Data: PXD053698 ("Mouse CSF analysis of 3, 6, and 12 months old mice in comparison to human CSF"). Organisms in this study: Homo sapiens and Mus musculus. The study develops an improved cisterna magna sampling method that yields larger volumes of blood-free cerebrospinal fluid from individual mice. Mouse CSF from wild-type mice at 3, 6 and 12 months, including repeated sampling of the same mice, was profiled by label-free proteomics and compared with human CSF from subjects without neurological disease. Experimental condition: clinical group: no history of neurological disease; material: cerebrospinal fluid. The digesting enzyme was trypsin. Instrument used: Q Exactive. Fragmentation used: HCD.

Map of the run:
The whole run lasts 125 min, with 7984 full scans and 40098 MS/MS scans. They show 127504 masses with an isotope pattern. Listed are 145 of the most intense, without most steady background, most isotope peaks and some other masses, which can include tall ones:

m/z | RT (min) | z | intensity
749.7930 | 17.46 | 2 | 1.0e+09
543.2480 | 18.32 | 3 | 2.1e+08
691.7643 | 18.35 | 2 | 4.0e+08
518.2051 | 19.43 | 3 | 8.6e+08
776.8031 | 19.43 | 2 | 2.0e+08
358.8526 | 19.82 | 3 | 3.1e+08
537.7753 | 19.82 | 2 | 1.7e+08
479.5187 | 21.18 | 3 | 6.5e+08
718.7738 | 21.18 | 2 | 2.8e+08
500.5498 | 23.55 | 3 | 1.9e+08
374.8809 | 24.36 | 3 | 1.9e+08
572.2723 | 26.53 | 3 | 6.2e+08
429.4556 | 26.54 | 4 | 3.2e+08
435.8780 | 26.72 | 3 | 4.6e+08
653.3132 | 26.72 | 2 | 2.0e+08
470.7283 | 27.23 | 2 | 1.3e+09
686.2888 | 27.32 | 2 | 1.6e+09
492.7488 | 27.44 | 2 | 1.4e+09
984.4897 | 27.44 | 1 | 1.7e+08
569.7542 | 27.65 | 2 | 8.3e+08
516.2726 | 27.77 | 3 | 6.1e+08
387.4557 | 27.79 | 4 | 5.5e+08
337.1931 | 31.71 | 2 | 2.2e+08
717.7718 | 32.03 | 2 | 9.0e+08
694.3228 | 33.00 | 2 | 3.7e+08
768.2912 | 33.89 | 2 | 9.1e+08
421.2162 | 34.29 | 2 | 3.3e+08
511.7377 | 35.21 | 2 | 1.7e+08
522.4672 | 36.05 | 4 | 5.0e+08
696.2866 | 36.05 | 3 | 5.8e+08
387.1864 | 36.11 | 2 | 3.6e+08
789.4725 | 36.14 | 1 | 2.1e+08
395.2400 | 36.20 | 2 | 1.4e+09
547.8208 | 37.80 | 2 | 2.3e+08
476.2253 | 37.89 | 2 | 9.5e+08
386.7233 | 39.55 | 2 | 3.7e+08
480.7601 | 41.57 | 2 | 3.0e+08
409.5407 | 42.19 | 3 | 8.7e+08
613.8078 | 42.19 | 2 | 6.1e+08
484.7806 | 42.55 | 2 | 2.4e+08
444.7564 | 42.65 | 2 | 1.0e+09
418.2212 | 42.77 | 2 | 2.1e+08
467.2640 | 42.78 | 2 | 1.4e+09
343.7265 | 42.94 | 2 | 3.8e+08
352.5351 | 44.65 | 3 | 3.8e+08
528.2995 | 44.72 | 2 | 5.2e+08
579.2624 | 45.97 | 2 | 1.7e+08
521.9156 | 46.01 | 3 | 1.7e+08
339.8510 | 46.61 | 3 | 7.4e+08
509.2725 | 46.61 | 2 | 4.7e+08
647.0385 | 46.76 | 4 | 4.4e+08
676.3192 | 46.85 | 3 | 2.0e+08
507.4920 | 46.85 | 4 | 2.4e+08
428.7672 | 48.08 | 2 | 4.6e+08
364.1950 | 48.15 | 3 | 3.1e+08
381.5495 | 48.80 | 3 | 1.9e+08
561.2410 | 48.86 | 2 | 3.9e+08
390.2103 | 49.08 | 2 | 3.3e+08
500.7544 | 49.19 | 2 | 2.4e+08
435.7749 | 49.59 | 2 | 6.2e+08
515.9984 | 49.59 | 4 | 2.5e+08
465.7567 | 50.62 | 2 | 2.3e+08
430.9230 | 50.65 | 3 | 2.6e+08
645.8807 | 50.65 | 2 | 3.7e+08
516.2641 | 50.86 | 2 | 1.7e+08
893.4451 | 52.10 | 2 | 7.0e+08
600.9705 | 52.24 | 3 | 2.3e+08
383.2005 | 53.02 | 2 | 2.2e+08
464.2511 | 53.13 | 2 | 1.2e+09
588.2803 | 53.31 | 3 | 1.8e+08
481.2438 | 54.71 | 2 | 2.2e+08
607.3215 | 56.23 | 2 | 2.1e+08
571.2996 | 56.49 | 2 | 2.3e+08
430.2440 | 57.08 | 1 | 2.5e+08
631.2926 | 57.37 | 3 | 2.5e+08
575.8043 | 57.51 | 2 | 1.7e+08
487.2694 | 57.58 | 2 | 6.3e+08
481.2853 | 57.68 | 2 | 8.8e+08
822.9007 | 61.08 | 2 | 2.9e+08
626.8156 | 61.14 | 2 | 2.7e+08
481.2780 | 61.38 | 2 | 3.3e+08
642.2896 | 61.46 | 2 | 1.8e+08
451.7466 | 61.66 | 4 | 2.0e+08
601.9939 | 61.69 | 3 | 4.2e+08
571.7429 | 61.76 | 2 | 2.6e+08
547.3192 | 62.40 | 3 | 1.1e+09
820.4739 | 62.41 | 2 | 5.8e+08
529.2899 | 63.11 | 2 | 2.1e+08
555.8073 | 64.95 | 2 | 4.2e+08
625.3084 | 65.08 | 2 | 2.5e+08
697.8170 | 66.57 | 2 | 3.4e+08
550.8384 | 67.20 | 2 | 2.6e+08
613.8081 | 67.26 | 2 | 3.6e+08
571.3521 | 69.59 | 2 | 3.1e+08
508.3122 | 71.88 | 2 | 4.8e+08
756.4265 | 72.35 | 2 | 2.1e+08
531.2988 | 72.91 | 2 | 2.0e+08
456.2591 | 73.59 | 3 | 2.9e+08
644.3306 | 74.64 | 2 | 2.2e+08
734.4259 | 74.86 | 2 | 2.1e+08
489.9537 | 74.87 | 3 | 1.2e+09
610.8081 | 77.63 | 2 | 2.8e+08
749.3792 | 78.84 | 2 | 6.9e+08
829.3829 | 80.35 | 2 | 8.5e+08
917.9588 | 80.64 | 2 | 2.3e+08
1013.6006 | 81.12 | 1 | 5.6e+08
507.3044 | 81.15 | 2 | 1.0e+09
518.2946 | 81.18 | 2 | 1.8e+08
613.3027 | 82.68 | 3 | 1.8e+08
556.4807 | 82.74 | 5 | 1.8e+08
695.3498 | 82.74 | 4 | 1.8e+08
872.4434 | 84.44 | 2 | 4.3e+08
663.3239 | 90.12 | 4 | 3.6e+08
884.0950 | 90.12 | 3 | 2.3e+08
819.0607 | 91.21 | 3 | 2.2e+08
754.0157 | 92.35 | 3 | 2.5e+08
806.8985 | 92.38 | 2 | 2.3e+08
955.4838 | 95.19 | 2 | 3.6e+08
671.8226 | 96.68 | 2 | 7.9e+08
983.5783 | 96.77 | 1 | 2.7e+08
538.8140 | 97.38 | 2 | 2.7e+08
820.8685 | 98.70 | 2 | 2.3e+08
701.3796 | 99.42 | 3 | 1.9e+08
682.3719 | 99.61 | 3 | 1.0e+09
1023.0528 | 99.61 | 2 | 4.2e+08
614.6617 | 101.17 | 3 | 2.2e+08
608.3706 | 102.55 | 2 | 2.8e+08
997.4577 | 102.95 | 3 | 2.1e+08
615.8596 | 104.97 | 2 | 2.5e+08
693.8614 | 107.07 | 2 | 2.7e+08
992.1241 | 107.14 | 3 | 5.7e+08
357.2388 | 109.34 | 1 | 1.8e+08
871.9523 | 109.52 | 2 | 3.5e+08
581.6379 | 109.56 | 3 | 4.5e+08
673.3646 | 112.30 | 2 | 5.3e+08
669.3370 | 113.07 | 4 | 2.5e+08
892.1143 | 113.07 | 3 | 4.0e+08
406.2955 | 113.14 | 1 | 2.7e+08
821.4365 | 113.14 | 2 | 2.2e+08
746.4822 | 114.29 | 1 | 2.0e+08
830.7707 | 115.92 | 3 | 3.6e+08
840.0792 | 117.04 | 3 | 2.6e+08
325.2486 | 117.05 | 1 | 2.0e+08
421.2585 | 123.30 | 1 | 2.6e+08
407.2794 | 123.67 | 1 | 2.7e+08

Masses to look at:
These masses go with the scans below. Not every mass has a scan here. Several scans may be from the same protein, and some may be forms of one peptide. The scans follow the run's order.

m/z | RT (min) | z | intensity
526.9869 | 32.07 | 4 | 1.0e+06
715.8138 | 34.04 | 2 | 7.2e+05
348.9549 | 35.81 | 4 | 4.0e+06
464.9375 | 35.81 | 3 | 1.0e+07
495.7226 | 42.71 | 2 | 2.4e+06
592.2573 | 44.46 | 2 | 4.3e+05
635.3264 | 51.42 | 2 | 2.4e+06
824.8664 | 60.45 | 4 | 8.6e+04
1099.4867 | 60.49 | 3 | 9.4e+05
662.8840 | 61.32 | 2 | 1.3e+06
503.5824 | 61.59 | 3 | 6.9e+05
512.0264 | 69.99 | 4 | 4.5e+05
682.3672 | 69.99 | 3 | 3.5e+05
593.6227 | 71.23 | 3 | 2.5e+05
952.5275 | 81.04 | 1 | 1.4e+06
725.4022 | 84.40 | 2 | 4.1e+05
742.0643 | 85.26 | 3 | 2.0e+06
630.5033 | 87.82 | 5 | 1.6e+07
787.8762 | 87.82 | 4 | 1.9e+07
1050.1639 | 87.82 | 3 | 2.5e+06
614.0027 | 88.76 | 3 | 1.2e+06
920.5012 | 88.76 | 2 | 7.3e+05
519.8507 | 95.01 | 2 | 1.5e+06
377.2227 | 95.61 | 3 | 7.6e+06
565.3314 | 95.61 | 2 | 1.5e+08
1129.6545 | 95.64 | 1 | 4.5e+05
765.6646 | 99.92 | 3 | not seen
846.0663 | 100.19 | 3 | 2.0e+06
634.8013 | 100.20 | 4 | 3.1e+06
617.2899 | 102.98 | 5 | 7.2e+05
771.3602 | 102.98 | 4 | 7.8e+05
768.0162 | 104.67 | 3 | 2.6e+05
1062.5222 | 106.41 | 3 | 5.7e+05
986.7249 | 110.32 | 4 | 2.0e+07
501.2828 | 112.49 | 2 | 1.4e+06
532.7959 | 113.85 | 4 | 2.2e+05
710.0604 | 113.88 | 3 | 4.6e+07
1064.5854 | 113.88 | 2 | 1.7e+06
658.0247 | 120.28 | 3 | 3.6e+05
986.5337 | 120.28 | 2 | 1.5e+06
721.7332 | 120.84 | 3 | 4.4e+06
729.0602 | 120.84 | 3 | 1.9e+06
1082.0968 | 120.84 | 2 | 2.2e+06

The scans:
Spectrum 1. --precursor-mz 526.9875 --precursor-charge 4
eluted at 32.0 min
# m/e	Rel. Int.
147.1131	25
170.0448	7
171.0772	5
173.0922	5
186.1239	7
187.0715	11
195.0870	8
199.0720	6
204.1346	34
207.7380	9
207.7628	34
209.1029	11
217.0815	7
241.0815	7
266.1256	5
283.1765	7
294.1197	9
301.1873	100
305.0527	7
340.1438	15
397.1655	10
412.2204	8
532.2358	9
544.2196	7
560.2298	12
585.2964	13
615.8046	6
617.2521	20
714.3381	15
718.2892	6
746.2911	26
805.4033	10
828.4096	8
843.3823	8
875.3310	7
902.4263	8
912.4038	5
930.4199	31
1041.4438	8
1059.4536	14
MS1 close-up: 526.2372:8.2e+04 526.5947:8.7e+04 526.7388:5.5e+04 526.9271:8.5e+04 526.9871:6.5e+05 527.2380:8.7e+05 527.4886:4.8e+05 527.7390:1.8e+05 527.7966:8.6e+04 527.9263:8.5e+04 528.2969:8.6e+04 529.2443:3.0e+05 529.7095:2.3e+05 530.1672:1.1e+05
Top candidate: MAHGYGEESEEERGLEPGK, 0.99
Fragment matches: {"147.11": "y1", "204.13": "y2", "301.19": "y3", "615.80": "y11^2", "340.14": "b3", "397.17": "b4", "560.23": "b5", "617.25": "b6", "746.29": "b7", "875.33": "b8", "186.12": "y2-H2O", "283.18": "y3-H2O", "412.22": "y4-H2O", "532.24": "a5", "187.07": "internal GE", "195.09": "internal HG", "199.07": "internal ES-H2O", "209.10": "internal AH", "217.08": "internal ES", "266.13": "internal AHG"}

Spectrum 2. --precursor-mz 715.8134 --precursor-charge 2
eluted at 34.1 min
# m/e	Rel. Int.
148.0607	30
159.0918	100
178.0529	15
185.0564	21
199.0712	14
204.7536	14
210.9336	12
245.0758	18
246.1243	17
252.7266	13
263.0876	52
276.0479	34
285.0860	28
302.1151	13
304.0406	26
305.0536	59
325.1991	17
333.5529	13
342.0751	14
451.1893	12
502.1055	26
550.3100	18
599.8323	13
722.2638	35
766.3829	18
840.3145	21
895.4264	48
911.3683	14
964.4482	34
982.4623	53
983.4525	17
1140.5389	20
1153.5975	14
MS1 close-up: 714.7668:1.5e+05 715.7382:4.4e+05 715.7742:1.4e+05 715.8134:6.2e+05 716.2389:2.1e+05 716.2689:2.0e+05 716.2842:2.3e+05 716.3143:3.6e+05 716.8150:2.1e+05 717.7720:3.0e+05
Top candidate: APRPQSEESWDE, 0.99
Fragment matches: {"148.06": "y1", "263.09": "y2", "325.20": "b3", "550.31": "b5", "766.38": "b7", "895.43": "b8", "982.46": "b9", "245.08": "y2-H2O", "964.45": "b9-H2O", "302.12": "internal WD", "159.09": "imm(W)"}

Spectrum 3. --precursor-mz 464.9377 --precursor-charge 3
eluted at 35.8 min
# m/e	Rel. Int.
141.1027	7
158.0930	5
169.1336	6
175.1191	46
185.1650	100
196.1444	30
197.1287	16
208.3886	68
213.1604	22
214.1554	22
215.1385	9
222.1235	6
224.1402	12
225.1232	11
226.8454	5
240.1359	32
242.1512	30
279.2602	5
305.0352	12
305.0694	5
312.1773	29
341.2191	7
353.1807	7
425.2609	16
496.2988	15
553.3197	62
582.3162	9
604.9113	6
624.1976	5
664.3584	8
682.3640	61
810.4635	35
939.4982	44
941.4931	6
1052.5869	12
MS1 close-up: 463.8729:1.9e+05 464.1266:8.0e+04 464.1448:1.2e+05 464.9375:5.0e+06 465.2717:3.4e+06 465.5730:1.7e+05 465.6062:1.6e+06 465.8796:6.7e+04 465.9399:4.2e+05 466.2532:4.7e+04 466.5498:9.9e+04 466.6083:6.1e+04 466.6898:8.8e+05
Top candidate: VLQIEKEGAIHR, 0.99
Fragment matches: {"175.12": "y1", "312.18": "y2", "425.26": "y3", "496.30": "y4", "553.32": "y5", "682.36": "y6", "810.46": "y7", "939.50": "y8", "1052.59": "y9", "213.16": "b2", "341.22": "b3", "158.09": "y1-NH3", "240.14": "y4-NH3^2", "664.36": "y6-H2O", "582.32": "y10-NH3^2", "185.17": "a2", "214.16": "internal LQ-CO", "242.15": "internal LQ"}

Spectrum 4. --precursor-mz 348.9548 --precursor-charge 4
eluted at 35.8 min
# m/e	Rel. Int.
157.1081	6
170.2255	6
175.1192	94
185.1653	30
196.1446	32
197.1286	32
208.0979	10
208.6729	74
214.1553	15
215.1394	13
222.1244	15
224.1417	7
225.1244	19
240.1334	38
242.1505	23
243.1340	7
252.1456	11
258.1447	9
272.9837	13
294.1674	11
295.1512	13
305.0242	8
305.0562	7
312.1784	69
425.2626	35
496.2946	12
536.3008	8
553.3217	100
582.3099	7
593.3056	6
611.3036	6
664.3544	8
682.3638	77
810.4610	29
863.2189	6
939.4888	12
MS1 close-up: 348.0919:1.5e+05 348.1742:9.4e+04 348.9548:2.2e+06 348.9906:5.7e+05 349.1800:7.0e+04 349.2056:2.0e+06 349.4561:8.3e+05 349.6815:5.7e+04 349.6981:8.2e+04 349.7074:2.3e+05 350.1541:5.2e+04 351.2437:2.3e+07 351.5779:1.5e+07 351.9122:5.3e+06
The same neutral mass as scan 3, in a different charge state and at about the same time. Shared peaks include that scan's y1, y2, y3, y4, y5, y6 and y7.
Top candidate: VLQIEKEGAIHR, 0.99
Fragment matches: {"175.12": "y1", "312.18": "y2", "425.26": "y3", "496.29": "y4", "553.32": "y5", "682.36": "y6", "810.46": "y7", "157.11": "y1-H2O", "294.17": "y2-H2O", "295.15": "y2-NH3", "664.35": "y6-H2O", "582.31": "y10-NH3^2", "185.17": "a2", "214.16": "internal LQ-CO", "215.14": "internal IE-CO", "225.12": "internal IE-H2O", "240.13": "internal EK-H2O", "242.15": "internal LQ", "243.13": "internal IE", "258.14": "internal EK"}

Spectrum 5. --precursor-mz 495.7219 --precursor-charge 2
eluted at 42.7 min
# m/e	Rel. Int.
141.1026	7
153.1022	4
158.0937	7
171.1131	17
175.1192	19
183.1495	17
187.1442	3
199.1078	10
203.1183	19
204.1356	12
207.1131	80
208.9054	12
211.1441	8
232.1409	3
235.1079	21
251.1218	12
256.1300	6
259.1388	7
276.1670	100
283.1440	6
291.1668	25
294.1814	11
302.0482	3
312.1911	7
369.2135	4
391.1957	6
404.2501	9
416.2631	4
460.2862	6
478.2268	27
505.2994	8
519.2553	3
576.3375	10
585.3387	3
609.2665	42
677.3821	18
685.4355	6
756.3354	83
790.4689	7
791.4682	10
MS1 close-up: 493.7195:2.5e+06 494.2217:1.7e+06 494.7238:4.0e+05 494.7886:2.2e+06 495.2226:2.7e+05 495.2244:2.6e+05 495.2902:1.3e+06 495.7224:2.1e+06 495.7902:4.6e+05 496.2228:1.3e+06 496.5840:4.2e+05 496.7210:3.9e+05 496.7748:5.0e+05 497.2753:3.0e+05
Top candidate: AYFMSDTR, 0.99
Fragment matches: {"175.12": "y1", "276.17": "y2", "391.20": "y3", "478.23": "y4", "609.27": "y5", "756.34": "y6", "235.11": "b2", "158.09": "y1-NH3", "259.14": "y2-NH3", "207.11": "a2"}

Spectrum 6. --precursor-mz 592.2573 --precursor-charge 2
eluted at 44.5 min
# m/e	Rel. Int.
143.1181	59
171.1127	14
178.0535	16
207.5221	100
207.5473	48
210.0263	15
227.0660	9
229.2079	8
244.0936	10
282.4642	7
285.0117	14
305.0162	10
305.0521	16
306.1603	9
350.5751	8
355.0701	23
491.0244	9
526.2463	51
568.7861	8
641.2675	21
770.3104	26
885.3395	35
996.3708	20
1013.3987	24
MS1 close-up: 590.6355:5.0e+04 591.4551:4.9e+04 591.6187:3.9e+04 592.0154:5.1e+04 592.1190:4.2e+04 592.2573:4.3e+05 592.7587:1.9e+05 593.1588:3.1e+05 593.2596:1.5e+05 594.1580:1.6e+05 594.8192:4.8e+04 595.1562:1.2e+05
Top candidate: GLQDEDGYRM, 0.99
Fragment matches: {"306.16": "y2", "526.25": "y4", "641.27": "y5", "770.31": "y6", "885.34": "y7", "1013.40": "y8", "171.11": "b2", "996.37": "y8-NH3", "143.12": "a2", "244.09": "internal QD"}

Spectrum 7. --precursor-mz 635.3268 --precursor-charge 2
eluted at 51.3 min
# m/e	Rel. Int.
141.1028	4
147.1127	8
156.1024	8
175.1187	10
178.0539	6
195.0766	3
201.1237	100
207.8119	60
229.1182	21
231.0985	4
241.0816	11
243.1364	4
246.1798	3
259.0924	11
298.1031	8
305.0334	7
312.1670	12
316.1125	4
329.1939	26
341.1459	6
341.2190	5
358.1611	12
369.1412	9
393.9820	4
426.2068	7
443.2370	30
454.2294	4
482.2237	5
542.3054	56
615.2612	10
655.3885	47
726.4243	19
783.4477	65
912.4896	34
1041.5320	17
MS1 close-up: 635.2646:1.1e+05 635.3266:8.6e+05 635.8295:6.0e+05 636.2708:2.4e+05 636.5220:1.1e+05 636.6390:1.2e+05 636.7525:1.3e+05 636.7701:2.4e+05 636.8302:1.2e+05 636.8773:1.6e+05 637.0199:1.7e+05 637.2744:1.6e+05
Top candidate: DIEEGAIVNPGR, 0.99
Fragment matches: {"175.12": "y1", "329.19": "y3", "443.24": "y4", "542.31": "y5", "655.39": "y6", "726.42": "y7", "783.45": "y8", "912.49": "y9", "1041.53": "y10", "229.12": "b2", "358.16": "b3", "615.26": "b6", "312.17": "y3-NH3", "426.21": "y4-NH3", "201.12": "a2", "231.10": "internal EE-CO", "241.08": "internal EE-H2O", "259.09": "internal EE", "298.10": "internal EEG-H2O", "316.11": "internal EEG", "341.22": "internal GAIV"}

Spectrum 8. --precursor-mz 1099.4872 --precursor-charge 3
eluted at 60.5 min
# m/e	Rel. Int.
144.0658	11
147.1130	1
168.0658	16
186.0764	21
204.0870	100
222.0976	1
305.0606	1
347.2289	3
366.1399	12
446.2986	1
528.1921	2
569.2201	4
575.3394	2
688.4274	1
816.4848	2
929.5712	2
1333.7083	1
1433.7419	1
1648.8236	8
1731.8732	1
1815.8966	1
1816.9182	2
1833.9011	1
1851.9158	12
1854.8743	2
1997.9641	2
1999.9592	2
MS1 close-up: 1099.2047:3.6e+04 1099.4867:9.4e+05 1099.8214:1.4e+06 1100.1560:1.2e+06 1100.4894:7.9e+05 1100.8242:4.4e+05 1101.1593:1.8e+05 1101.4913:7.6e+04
Top candidate: N(HexNAc5Hex3Fuc1)TTC(cam)QDLQIEVTVK, 0.90
Fragment matches: {"147.11": "y1", "347.23": "y3", "446.30": "y4", "575.34": "y5", "688.43": "y6", "816.48": "y7", "929.57": "y8", "1433.74": "y12", "144.07": "HexNAc fragment oxonium", "168.07": "HexNAc-2H2O oxonium", "186.08": "HexNAc-H2O oxonium", "204.09": "HexNAc oxonium", "366.14": "HexHexNAc oxonium", "528.19": "Hex2HexNAc oxonium", "1648.82": "Y0", "1851.92": "Y1", "1997.96": "Y1+Fuc"}

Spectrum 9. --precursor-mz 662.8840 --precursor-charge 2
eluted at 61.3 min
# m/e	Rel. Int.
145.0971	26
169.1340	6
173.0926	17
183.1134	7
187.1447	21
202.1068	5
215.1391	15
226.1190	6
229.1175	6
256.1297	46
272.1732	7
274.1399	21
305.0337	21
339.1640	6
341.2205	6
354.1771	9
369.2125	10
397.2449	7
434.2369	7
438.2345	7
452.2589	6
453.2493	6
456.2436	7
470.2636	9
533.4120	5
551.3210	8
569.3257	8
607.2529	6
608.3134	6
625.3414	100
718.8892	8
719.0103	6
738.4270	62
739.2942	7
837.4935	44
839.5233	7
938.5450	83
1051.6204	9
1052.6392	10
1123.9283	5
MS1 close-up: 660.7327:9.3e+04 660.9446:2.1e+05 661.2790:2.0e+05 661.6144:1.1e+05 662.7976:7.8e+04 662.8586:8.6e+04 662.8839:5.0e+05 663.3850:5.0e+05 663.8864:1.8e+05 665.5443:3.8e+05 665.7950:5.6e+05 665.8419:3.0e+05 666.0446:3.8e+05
Top candidate: TATITVLPQQPR, 0.99
Fragment matches: {"272.17": "y2", "625.34": "y5", "738.43": "y6", "837.49": "y7", "938.55": "y8", "1051.62": "y9", "173.09": "b2", "274.14": "b3", "608.31": "y5-NH3", "256.13": "b3-H2O", "369.21": "b4-H2O", "470.26": "b5-H2O", "569.33": "b6-H2O", "145.10": "a2", "187.14": "internal TI-CO", "215.14": "internal TI", "226.12": "internal PQ", "354.18": "internal PQQ"}

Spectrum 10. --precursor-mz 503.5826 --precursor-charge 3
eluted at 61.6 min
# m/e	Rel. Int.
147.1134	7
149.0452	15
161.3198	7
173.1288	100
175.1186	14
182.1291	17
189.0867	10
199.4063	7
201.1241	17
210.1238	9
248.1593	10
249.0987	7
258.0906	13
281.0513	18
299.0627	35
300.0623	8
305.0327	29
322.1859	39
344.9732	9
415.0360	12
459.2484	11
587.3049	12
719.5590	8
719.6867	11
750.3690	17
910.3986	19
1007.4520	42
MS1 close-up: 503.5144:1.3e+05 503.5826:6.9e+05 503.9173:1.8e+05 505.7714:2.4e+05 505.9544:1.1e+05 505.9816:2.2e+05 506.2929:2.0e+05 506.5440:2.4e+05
Top candidate: SLTSLPC(cam)YQHFR, 0.99
Fragment matches: {"175.12": "y1", "322.19": "y2", "459.25": "y3", "587.30": "y4", "750.37": "y5", "910.40": "y6", "1007.45": "y7", "201.12": "b2", "173.13": "a2", "189.09": "internal TS", "258.09": "internal PC(cam)"}

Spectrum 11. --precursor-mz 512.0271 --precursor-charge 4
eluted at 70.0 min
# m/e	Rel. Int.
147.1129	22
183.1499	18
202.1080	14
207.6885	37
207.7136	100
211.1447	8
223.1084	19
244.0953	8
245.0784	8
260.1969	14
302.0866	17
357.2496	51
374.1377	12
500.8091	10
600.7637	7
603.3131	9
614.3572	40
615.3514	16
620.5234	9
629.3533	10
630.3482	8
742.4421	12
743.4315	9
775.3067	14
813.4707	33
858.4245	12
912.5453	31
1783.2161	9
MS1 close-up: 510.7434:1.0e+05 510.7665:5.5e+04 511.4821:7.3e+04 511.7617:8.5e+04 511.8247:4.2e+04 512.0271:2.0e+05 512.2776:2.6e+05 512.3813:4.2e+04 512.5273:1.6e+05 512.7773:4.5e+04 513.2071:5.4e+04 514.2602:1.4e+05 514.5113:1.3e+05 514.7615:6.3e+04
Top candidate: IALHHGLAVFQDEGAEPLK, 0.99
Fragment matches: {"147.11": "y1", "260.20": "y2", "357.25": "y3", "614.36": "y6", "858.42": "y8", "629.35": "b6", "742.44": "b7", "813.47": "b8", "912.55": "b9", "183.15": "internal PL-CO", "211.14": "internal PL", "244.10": "internal QD", "245.08": "internal DE"}

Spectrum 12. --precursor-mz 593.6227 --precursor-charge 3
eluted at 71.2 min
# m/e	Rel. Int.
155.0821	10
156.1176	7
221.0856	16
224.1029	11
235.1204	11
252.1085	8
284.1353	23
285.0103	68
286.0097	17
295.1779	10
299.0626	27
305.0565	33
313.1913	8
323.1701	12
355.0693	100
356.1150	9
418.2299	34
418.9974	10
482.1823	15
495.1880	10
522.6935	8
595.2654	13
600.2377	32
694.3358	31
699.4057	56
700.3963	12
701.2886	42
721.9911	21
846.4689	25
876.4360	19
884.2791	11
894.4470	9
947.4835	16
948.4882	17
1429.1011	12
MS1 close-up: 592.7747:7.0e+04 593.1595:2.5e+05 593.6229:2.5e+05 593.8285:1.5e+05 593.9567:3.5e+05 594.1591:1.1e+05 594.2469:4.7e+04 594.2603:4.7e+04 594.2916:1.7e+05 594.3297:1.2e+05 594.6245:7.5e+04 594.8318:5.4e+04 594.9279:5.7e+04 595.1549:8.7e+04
Top candidate: C(cam)SPHLVLSALTSDNHGA, 0.90
Fragment matches: {"284.14": "y3", "600.24": "y6", "701.29": "y7", "482.18": "b4", "595.27": "b5", "694.34": "b6", "894.45": "b8", "876.44": "b8-H2O", "947.48": "b9-H2O", "948.49": "b9-H2O iso1"}

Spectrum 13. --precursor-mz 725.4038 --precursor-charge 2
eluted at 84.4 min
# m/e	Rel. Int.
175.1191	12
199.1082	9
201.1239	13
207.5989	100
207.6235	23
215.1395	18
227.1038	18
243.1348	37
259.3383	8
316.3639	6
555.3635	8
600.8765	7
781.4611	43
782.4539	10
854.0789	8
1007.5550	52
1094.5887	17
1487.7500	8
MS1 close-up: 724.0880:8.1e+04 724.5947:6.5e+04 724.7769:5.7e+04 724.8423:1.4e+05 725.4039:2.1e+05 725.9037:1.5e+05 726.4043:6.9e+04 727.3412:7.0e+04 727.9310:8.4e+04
Top candidate: LELSPEPEGPLLR, 0.99
Fragment matches: {"175.12": "y1", "555.36": "y5", "781.46": "y7", "1007.56": "y9", "1094.59": "y10", "243.13": "b2", "215.14": "a2", "199.11": "internal PE-CO", "201.12": "internal LS", "227.10": "internal PE"}

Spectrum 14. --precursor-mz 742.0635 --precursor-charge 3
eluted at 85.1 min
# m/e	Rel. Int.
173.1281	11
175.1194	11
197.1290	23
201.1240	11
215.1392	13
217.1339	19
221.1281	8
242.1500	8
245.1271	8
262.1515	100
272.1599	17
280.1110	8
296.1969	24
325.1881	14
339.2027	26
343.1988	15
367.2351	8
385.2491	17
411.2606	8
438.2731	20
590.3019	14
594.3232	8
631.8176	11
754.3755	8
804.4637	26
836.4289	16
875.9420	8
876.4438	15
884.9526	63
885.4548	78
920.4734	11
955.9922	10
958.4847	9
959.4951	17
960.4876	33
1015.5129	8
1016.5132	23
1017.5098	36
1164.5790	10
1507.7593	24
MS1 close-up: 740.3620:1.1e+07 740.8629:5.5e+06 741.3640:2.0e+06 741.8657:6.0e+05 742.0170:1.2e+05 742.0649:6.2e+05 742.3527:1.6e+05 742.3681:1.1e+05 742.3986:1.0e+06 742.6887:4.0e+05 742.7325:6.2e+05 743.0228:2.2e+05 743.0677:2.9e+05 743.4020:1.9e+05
Top candidate: LTVAAPPSGGPGFLSIERPDSR, 0.90
Fragment matches: {"175.12": "y1", "262.15": "y2", "959.50": "y8", "836.43": "y16^2", "884.95": "y17^2", "920.47": "y18^2", "955.99": "y19^2", "215.14": "b2", "385.25": "b4", "245.13": "y2-NH3", "875.94": "y17-H2O^2", "876.44": "y17-NH3^2", "197.13": "b2-H2O", "296.20": "b3-H2O", "367.24": "b4-H2O", "438.27": "b5-H2O", "173.13": "internal TV-CO", "201.12": "internal TV", "242.15": "internal VAA", "272.16": "internal TVA", "339.20": "internal VAAP", "343.20": "internal TVAA", "885.45": "y17^2 iso1"}

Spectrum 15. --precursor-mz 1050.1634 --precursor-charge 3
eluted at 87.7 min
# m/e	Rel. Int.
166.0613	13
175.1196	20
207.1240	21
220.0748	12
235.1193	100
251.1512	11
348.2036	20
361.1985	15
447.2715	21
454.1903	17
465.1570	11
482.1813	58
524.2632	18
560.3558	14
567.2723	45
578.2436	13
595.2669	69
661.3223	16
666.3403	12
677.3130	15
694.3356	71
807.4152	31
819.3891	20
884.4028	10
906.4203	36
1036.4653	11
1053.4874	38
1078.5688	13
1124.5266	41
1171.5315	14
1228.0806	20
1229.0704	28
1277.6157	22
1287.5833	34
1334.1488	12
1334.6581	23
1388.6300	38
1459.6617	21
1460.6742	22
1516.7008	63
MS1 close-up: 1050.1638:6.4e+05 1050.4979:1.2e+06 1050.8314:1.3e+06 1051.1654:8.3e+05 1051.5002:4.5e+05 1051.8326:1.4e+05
Relative to scan 12, this peptide measures about 1369.62 Da heavier. Shared peaks include that scan's b4, b5 and b6.
Top candidate: C(cam)SPHLVLSALTSDNHGATYAFSGTHYWR, 0.99
Fragment matches: {"175.12": "y1", "361.20": "y2", "524.26": "y3", "661.32": "y4", "819.39": "y6", "906.42": "y7", "1053.49": "y8", "1124.53": "y9", "1287.58": "y10", "1388.63": "y11", "1459.66": "y12", "1516.70": "y13", "884.40": "y15^2", "1171.53": "y21^2", "1228.08": "y22^2", "1277.62": "y23^2", "1334.15": "y24^2", "482.18": "b4", "595.27": "b5", "694.34": "b6", "807.42": "b7", "1078.57": "b10", "1036.47": "y8-NH3", "220.07": "a2", "567.27": "a5", "666.34": "a6", "207.12": "internal PH-CO", "235.12": "internal PH", "251.15": "internal HL", "348.20": "internal PHL", "447.27": "internal PHLV", "560.36": "internal PHLVL", "1334.66": "y24^2 iso1", "1460.67": "y12 iso1"}

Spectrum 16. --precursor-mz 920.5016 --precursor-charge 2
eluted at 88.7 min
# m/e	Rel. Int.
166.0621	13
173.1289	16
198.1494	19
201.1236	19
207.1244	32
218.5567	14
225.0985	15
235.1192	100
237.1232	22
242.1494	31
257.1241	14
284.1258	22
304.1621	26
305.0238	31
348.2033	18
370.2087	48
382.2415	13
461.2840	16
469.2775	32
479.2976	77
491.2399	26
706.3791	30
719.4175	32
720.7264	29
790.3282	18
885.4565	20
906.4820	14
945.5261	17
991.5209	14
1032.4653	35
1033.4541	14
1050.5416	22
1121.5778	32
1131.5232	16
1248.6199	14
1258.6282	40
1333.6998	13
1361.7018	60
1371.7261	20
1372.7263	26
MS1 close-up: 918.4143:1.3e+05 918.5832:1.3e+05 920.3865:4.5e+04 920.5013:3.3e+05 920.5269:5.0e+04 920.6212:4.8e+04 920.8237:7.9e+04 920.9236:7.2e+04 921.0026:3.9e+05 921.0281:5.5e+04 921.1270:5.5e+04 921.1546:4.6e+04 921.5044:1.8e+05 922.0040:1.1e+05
Top candidate: LQQVLHAGSGPC(cam)LPHLL, 0.99
Fragment matches: {"382.24": "y3", "479.30": "y4", "906.48": "y8", "1050.54": "y10", "1121.58": "y11", "1258.63": "y12", "1371.73": "y13", "242.15": "b2", "370.21": "b3", "469.28": "b4", "719.42": "b6", "991.52": "b10", "1248.62": "b12", "1361.70": "b13", "461.28": "y4-H2O", "1333.70": "a13", "207.12": "internal PH-CO", "235.12": "internal PH", "257.12": "internal QQ", "348.20": "internal LPH", "1372.73": "y13 iso1"}

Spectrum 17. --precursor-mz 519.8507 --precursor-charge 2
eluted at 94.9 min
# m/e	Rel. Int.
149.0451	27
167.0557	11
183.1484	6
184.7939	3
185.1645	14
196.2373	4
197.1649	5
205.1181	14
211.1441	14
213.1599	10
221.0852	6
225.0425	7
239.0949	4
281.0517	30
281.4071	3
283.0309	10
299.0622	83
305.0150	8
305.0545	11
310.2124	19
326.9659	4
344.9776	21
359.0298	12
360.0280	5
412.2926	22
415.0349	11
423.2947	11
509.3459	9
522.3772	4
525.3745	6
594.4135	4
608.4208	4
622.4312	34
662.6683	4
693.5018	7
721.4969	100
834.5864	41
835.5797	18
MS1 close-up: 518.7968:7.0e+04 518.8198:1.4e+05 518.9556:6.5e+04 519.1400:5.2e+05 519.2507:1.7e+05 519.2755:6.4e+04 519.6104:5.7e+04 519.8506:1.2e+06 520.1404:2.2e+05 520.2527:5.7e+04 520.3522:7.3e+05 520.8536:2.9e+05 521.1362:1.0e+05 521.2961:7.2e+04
Top candidate: KAVIPLVIVS, 0.99
Fragment matches: {"205.12": "y2", "412.29": "b4", "509.35": "b5", "622.43": "b6", "721.50": "b7", "834.59": "b8", "693.50": "a7", "310.21": "internal VIP", "423.29": "internal VIPL"}

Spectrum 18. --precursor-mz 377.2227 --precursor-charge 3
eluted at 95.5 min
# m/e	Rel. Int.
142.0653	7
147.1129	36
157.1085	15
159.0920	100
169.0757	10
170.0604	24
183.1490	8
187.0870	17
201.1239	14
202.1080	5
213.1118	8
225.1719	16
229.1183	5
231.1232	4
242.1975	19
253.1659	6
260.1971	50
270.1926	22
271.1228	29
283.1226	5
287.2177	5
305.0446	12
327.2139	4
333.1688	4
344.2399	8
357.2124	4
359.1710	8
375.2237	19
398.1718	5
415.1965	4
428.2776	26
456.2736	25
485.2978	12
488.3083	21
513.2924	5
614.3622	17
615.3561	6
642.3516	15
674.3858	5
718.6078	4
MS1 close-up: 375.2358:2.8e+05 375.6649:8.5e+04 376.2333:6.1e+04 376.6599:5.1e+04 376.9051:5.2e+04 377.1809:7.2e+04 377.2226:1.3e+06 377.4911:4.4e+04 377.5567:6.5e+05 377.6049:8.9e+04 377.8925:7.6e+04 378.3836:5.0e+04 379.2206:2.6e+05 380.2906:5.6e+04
Top candidate: RLWWLDLK, 0.99
Fragment matches: {"147.11": "y1", "260.20": "y2", "375.22": "y3", "488.31": "y4", "674.39": "y5", "270.19": "b2", "456.27": "b3", "642.35": "b4", "357.21": "y3-H2O", "253.17": "b2-NH3", "242.20": "a2", "428.28": "a3", "201.12": "internal LD-CO", "229.12": "internal LD", "415.20": "internal WLD", "159.09": "imm(W)"}

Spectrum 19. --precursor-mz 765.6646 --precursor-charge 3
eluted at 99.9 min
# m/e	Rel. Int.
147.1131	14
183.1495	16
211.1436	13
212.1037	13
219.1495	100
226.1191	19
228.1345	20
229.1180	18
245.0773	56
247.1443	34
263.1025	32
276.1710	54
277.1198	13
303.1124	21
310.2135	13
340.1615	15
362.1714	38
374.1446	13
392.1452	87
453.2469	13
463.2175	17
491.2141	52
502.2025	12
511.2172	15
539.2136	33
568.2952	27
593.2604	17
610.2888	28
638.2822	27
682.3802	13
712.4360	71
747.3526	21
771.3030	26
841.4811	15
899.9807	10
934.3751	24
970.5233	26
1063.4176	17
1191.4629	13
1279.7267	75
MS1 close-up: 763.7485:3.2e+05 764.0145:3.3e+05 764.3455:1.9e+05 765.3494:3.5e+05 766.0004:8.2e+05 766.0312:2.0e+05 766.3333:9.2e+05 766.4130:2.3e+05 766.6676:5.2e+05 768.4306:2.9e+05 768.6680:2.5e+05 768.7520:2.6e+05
Top candidate: no confident match

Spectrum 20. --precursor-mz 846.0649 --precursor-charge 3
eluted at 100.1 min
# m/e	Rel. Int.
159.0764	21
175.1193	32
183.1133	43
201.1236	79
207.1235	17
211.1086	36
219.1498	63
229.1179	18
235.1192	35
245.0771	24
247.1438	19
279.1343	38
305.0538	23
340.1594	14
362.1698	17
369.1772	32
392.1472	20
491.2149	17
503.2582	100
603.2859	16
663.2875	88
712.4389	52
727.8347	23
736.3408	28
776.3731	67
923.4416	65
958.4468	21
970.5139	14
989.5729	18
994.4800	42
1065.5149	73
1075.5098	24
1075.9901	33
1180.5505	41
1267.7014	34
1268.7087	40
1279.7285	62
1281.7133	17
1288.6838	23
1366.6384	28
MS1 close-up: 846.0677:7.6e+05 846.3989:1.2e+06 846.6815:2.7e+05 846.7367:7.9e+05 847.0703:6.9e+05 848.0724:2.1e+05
Top candidate: EVGTPHGIILDSVDAAFIC(cam)PGSSR + a calcium ion in place of two protons (+37.947 Da) (site open), 0.90
Fragment matches: {"175.12": "y1", "503.26": "y5", "663.29": "y6", "776.37": "y7", "923.44": "y8", "994.48": "y9", "1065.51": "y10", "1180.55": "y11", "1366.64": "y13", "958.45": "y18^2", "1075.51": "y20^2", "229.12": "b2", "736.34": "b14^2", "211.11": "b2-H2O", "369.18": "b4-H2O", "603.29": "b6-H2O", "201.12": "a2", "159.08": "internal GT", "207.12": "internal PH-CO", "235.12": "internal PH"}

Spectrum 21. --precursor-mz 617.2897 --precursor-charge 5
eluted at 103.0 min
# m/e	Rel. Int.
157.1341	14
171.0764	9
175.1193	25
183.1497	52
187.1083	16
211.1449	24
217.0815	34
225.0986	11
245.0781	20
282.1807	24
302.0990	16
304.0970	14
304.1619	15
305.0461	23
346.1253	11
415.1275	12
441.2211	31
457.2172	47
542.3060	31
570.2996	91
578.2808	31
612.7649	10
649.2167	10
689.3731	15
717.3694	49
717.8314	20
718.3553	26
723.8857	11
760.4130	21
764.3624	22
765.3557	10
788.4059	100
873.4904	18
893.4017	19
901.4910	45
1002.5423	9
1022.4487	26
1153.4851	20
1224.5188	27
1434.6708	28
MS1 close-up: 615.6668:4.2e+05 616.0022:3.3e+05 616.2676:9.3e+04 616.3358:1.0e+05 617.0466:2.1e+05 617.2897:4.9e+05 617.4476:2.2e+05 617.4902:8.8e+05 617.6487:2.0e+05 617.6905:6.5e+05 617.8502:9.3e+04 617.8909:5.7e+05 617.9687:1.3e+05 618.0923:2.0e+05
Top candidate: RGENLFAITDEGMDVPLAMEEWHHER, 0.99
Fragment matches: {"175.12": "y1", "304.16": "y2", "441.22": "y3", "578.28": "y4", "764.36": "y5", "893.40": "y6", "1022.45": "y7", "1153.49": "y8", "1224.52": "y9", "612.76": "y9^2", "457.22": "b4", "570.30": "b5", "717.37": "b6", "788.41": "b7", "901.49": "b8", "1002.54": "b9", "1434.67": "b13", "542.31": "a5", "689.37": "a6", "760.41": "a7", "873.49": "a8", "183.15": "internal PL-CO", "211.14": "internal PL", "217.08": "internal TD", "245.08": "internal DE", "282.18": "internal PLA", "302.10": "internal DEG", "304.10": "internal GMD", "346.13": "internal TDE"}

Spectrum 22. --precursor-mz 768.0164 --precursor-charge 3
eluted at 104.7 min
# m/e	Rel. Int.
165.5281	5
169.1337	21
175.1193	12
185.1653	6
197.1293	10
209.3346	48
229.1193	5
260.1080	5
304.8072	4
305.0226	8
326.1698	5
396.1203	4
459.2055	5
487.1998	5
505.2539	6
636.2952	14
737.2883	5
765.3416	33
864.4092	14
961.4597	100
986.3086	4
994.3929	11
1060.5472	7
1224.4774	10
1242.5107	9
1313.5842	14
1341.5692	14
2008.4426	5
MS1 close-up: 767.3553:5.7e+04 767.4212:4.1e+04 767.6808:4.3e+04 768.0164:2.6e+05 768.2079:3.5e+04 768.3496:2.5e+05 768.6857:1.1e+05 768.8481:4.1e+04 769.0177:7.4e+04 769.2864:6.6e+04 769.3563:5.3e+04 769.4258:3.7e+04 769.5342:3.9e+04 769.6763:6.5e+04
Top candidate: DSFHLDEQFTVPVEMMQAR with a sodium ion in place of a proton (+21.982 Da) (unlocalised), 0.90
Fragment matches: {"175.12": "y1", "505.25": "y4", "636.30": "y5", "765.34": "y6", "864.41": "y7", "961.46": "y8", "1060.55": "y9", "487.20": "b4", "737.29": "b6", "994.39": "b8", "1242.51": "b10", "1341.57": "b11", "1224.48": "b10-H2O", "1313.58": "a11", "169.13": "internal VP-CO", "197.13": "internal VP", "229.12": "internal VE", "260.11": "internal MQ", "326.17": "internal PVE"}

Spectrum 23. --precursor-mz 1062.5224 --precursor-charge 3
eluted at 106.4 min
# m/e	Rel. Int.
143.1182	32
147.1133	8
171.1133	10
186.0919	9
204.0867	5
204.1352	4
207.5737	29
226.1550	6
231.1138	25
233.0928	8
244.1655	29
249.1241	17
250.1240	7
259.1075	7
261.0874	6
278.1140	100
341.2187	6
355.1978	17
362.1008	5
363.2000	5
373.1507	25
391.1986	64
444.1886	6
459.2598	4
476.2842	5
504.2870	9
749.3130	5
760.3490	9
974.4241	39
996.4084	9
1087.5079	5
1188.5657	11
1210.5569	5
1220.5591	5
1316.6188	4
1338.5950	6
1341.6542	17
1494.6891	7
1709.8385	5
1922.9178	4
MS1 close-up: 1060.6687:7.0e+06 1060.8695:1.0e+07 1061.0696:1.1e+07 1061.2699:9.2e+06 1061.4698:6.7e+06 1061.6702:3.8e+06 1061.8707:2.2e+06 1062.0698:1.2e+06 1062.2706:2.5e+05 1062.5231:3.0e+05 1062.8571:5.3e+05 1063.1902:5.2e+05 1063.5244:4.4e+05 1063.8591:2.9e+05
Top candidate: no confident match

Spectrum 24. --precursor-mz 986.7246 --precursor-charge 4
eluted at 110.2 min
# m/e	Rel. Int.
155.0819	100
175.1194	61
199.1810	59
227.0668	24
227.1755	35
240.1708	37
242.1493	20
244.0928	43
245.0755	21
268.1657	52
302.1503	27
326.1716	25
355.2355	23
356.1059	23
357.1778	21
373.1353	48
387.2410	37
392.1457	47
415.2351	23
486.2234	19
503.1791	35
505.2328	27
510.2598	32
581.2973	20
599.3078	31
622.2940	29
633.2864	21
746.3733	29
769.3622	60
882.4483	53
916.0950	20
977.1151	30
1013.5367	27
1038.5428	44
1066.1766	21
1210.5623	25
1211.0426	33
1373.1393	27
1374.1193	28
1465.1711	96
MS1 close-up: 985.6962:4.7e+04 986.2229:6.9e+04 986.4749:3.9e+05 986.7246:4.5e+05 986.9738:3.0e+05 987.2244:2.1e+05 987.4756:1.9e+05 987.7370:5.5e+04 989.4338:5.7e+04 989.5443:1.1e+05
Top candidate: LLQDEFPGIPSPLDAAVECHRGECQAEGVLFFQGDR, 0.90
Fragment matches: {"175.12": "y1", "622.29": "y5", "769.36": "y6", "882.45": "y7", "1038.54": "y9", "1374.12": "y25^2", "227.18": "b2", "355.24": "b3", "599.31": "b5", "746.37": "b6", "1013.54": "b9", "581.30": "b5-H2O", "199.18": "a2", "242.15": "internal AAV", "268.17": "internal PGI", "302.15": "internal FPG", "326.17": "internal PLD", "357.18": "internal LQD", "373.14": "internal QDE", "392.15": "internal DEF", "415.24": "internal FPGI", "486.22": "internal LQDE", "510.26": "internal PSPLD"}

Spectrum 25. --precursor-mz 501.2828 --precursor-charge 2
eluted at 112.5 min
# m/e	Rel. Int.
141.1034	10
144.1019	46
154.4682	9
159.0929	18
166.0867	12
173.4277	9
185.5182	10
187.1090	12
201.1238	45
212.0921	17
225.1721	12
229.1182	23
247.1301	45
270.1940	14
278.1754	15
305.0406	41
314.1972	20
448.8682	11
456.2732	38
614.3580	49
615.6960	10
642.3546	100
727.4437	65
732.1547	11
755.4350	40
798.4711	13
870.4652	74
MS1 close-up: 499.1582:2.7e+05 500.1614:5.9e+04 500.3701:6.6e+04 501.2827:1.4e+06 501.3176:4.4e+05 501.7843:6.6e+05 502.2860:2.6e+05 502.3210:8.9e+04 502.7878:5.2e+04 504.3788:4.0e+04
Relative to scan 18, the neutral mass is about 128.10 Da lighter. Shared peaks include that scan's b2, b3 and b4. Moved by the same mass: that scan's y3 to 247.13 (y2 here).
Top candidate: RLWWLDL, 0.98
Fragment matches: {"247.13": "y2", "270.19": "b2", "456.27": "b3", "642.35": "b4", "755.44": "b5", "870.47": "b6", "229.12": "y2-H2O", "614.36": "a4", "727.44": "a5", "159.09": "imm(W)"}

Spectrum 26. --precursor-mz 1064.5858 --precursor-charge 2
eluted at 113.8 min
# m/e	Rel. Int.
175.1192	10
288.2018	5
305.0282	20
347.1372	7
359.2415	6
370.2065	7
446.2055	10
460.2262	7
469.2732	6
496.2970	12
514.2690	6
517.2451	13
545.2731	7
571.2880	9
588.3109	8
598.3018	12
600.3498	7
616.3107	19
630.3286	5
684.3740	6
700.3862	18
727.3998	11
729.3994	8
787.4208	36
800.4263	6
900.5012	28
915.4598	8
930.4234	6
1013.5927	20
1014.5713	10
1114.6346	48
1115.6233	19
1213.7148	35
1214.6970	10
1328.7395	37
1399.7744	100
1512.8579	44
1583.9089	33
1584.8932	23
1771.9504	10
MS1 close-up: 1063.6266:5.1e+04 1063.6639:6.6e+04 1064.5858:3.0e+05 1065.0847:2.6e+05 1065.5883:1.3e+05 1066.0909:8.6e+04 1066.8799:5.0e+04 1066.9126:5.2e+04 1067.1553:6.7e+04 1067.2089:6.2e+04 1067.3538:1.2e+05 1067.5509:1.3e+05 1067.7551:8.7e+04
Top candidate: VGLSGMAIADVTLLSGFHALR, 0.99
Fragment matches: {"175.12": "y1", "288.20": "y2", "359.24": "y3", "496.30": "y4", "700.39": "y6", "787.42": "y7", "900.50": "y8", "1013.59": "y9", "1114.63": "y10", "1213.71": "y11", "1328.74": "y12", "1399.77": "y13", "1512.86": "y14", "1583.91": "y15", "1771.95": "y17", "545.27": "b6", "616.31": "b7", "729.40": "b8", "800.43": "b9", "915.46": "b10", "598.30": "b7-H2O", "347.14": "internal SGMA"}

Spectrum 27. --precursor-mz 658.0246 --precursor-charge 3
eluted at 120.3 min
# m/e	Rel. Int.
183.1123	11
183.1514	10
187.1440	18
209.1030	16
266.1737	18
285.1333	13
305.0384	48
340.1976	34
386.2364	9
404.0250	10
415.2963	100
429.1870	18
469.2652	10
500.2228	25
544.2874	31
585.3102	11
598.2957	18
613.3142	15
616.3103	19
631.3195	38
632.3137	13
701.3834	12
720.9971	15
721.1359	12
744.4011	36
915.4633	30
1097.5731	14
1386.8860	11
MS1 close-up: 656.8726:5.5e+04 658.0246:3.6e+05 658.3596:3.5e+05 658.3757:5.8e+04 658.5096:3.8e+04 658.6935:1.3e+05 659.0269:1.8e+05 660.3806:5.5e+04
Relative to scan 26, the neutral mass is about 156.11 Da lighter. Shared peaks include that scan's b7 and b10. Moved by the same mass: that scan's y4 to 340.20 (y3 here), y6 to 544.29 (y5 here), y7 to 631.32 (y6 here), y8 to 744.40 (y7 here).
Top candidate: VGLSGMAIADVTLLSGFHAL, 0.90
Fragment matches: {"340.20": "y3", "544.29": "y5", "631.32": "y6", "744.40": "y7", "616.31": "b7", "915.46": "b10", "613.31": "y6-H2O", "598.30": "b7-H2O", "1097.57": "b12-H2O", "429.19": "internal SGFH"}

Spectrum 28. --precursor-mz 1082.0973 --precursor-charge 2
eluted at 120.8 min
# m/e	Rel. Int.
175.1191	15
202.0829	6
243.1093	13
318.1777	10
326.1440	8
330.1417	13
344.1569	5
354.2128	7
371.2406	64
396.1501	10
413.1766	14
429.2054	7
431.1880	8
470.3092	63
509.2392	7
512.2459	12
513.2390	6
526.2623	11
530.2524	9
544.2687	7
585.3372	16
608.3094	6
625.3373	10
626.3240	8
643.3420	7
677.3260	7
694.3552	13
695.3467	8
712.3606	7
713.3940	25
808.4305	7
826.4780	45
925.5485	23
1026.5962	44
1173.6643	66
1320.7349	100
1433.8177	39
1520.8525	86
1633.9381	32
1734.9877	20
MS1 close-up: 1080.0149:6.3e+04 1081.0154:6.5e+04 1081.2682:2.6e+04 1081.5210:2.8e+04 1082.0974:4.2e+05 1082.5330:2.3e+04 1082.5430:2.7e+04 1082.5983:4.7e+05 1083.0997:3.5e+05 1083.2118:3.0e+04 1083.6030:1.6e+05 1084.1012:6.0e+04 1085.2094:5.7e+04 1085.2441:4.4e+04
Top candidate: VSNQTLSLFFTVLQDVPVR, 0.99
Fragment matches: {"175.12": "y1", "371.24": "y3", "470.31": "y4", "585.34": "y5", "713.39": "y6", "826.48": "y7", "925.55": "y8", "1026.60": "y9", "1173.66": "y10", "1320.73": "y11", "1433.82": "y12", "1520.85": "y13", "1633.94": "y14", "1734.99": "y15", "429.21": "b4", "530.25": "b5", "643.34": "b6", "354.21": "y3-NH3", "512.25": "b5-H2O", "625.34": "b6-H2O", "712.36": "b7-H2O", "202.08": "internal SN", "243.11": "internal NQ", "326.14": "internal NQT-H2O", "330.14": "internal SNQ", "344.16": "internal NQT", "431.19": "internal SNQT"}

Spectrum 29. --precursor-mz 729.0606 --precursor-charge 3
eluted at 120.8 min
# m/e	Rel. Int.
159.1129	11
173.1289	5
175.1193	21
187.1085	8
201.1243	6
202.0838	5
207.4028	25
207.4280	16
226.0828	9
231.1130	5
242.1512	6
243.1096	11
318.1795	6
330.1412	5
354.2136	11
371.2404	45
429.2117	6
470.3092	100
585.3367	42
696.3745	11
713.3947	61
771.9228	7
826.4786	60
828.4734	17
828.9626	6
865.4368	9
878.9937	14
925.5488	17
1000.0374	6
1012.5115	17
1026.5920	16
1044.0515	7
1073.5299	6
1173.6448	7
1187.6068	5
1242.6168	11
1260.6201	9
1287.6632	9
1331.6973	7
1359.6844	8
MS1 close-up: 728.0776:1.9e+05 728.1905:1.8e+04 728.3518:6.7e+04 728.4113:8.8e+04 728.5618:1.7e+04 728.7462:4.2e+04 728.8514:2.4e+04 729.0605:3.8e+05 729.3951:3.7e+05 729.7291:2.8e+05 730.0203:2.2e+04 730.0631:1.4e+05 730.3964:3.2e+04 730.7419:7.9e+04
Top candidate: no peptide assigned

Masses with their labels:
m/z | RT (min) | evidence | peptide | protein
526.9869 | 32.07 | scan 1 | MAHGYGEESEEERGLEPGK | CHGB
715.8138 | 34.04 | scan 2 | APRPQSEESWDE | CHGB
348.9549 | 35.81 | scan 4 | VLQIEKEGAIHR | C4B (or a close relative)
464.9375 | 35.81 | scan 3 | VLQIEKEGAIHR | C4B (or a close relative)
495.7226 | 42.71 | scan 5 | AYFMSDTR | CHGB
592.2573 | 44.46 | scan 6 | GLQDEDGYRM | C4B (or a close relative)
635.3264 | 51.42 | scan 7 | DIEEGAIVNPGR | PTPRZ1
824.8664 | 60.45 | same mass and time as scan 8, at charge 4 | N(HexNAc5Hex3Fuc1)TTC(cam)QDLQIEVTVK | C4B (or a close relative)
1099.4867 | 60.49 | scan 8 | N(HexNAc5Hex3Fuc1)TTC(cam)QDLQIEVTVK | C4B (or a close relative)
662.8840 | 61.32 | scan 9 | TATITVLPQQPR | AXL
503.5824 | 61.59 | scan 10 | SLTSLPC(cam)YQHFR | MFRP
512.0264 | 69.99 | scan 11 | IALHHGLAVFQDEGAEPLK | C4B (or a close relative)
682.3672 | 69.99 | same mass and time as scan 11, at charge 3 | IALHHGLAVFQDEGAEPLK | C4B (or a close relative)
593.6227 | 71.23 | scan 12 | C(cam)SPHLVLSALTSDNHGA | HPX
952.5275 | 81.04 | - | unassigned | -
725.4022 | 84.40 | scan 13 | LELSPEPEGPLLR | MFRP
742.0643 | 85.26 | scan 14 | LTVAAPPSGGPGFLSIERPDSR | C4B (or a close relative)
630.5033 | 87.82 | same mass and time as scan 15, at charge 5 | C(cam)SPHLVLSALTSDNHGATYAFSGTHYWR | HPX
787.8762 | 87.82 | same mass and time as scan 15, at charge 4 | C(cam)SPHLVLSALTSDNHGATYAFSGTHYWR | HPX
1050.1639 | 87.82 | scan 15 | C(cam)SPHLVLSALTSDNHGATYAFSGTHYWR | HPX
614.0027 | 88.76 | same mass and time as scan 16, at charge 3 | LQQVLHAGSGPC(cam)LPHLL | SERPINF2
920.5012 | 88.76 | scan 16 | LQQVLHAGSGPC(cam)LPHLL | SERPINF2
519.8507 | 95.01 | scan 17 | KAVIPLVIVS | PTPRZ1
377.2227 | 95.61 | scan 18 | RLWWLDLK | HPX
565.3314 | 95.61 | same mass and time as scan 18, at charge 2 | RLWWLDLK | HPX
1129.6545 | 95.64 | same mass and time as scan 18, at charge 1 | RLWWLDLK | HPX
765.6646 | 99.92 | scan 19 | unassigned | -
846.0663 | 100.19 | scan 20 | EVGTPHGIILDSVDAAFIC(cam)PGSSR + a calcium ion in place of two protons (+37.947 Da) (site open) | HPX
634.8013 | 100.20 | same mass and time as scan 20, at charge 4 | EVGTPHGIILDSVDAAFIC(cam)PGSSR with a calcium ion in place of two protons (+37.947 Da) (unlocalised) | HPX
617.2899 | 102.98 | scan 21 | RGENLFAITDEGMDVPLAMEEWHHER | PI16
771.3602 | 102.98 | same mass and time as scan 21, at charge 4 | RGENLFAITDEGMDVPLAMEEWHHER | PI16
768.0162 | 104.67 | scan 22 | DSFHLDEQFTVPVEMMQAR plus a sodium ion in place of a proton (+21.982 Da), site not determined | SERPINF2
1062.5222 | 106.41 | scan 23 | unassigned | -
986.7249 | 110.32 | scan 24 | LLQDEFPGIPSPLDAAVECHRGECQAEGVLFFQGDR | HPX
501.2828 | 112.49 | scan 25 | RLWWLDL | HPX
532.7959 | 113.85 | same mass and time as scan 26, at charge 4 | VGLSGMAIADVTLLSGFHALR | C4B (or a close relative)
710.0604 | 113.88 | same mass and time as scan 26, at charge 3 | VGLSGMAIADVTLLSGFHALR | C4B (or a close relative)
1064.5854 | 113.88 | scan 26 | VGLSGMAIADVTLLSGFHALR | C4B (or a close relative)
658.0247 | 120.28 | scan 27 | VGLSGMAIADVTLLSGFHAL | C4B (or a close relative)
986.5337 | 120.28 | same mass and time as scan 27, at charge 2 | VGLSGMAIADVTLLSGFHAL | C4B (or a close relative)
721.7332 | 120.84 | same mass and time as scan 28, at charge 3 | VSNQTLSLFFTVLQDVPVR | A2M
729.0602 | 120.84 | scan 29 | unassigned | -
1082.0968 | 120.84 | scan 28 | VSNQTLSLFFTVLQDVPVR | A2M

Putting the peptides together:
- Scans 1, 2 and 5: 3 peptides of Secretogranin-1 (CHGB, P05060). These scans cover residues 372-383, 397-415 and 428-435 of its 677 residues.
- Scans 3, 4, 6, 8, 11, 14, 26 and 27: 7 peptides of Complement C4-B (C4B, P0C0L5). These scans cover residues 460-481, 930-941, 1147-1165, 1391-1404, 1478-1498 and 1605-1614 of its 1744 residues. Each could also come from a close relative.
- Scans 7 and 17: 2 peptides of Receptor-type tyrosine-protein phosphatase zeta (PTPRZ1, P23471). These scans cover residues 436-447 and 1636-1645 of its 2315 residues.
- Scans 10 and 13: 2 peptides of Membrane frizzled-related protein (MFRP, Q9BY79). These scans cover residues 202-214 and 506-517 of its 579 residues.
- Scans 12, 15, 18, 20, 24 and 25: 6 peptides of Hemopexin (HPX, P02790). These scans cover residues 131-166, 257-284, 348-371 and 379-386 of its 462 residues.
- Scans 16 and 22: 2 peptides of Alpha-2-antiplasmin (SERPINF2, P08697). These scans cover residues 132-148 and 253-271 of its 491 residues.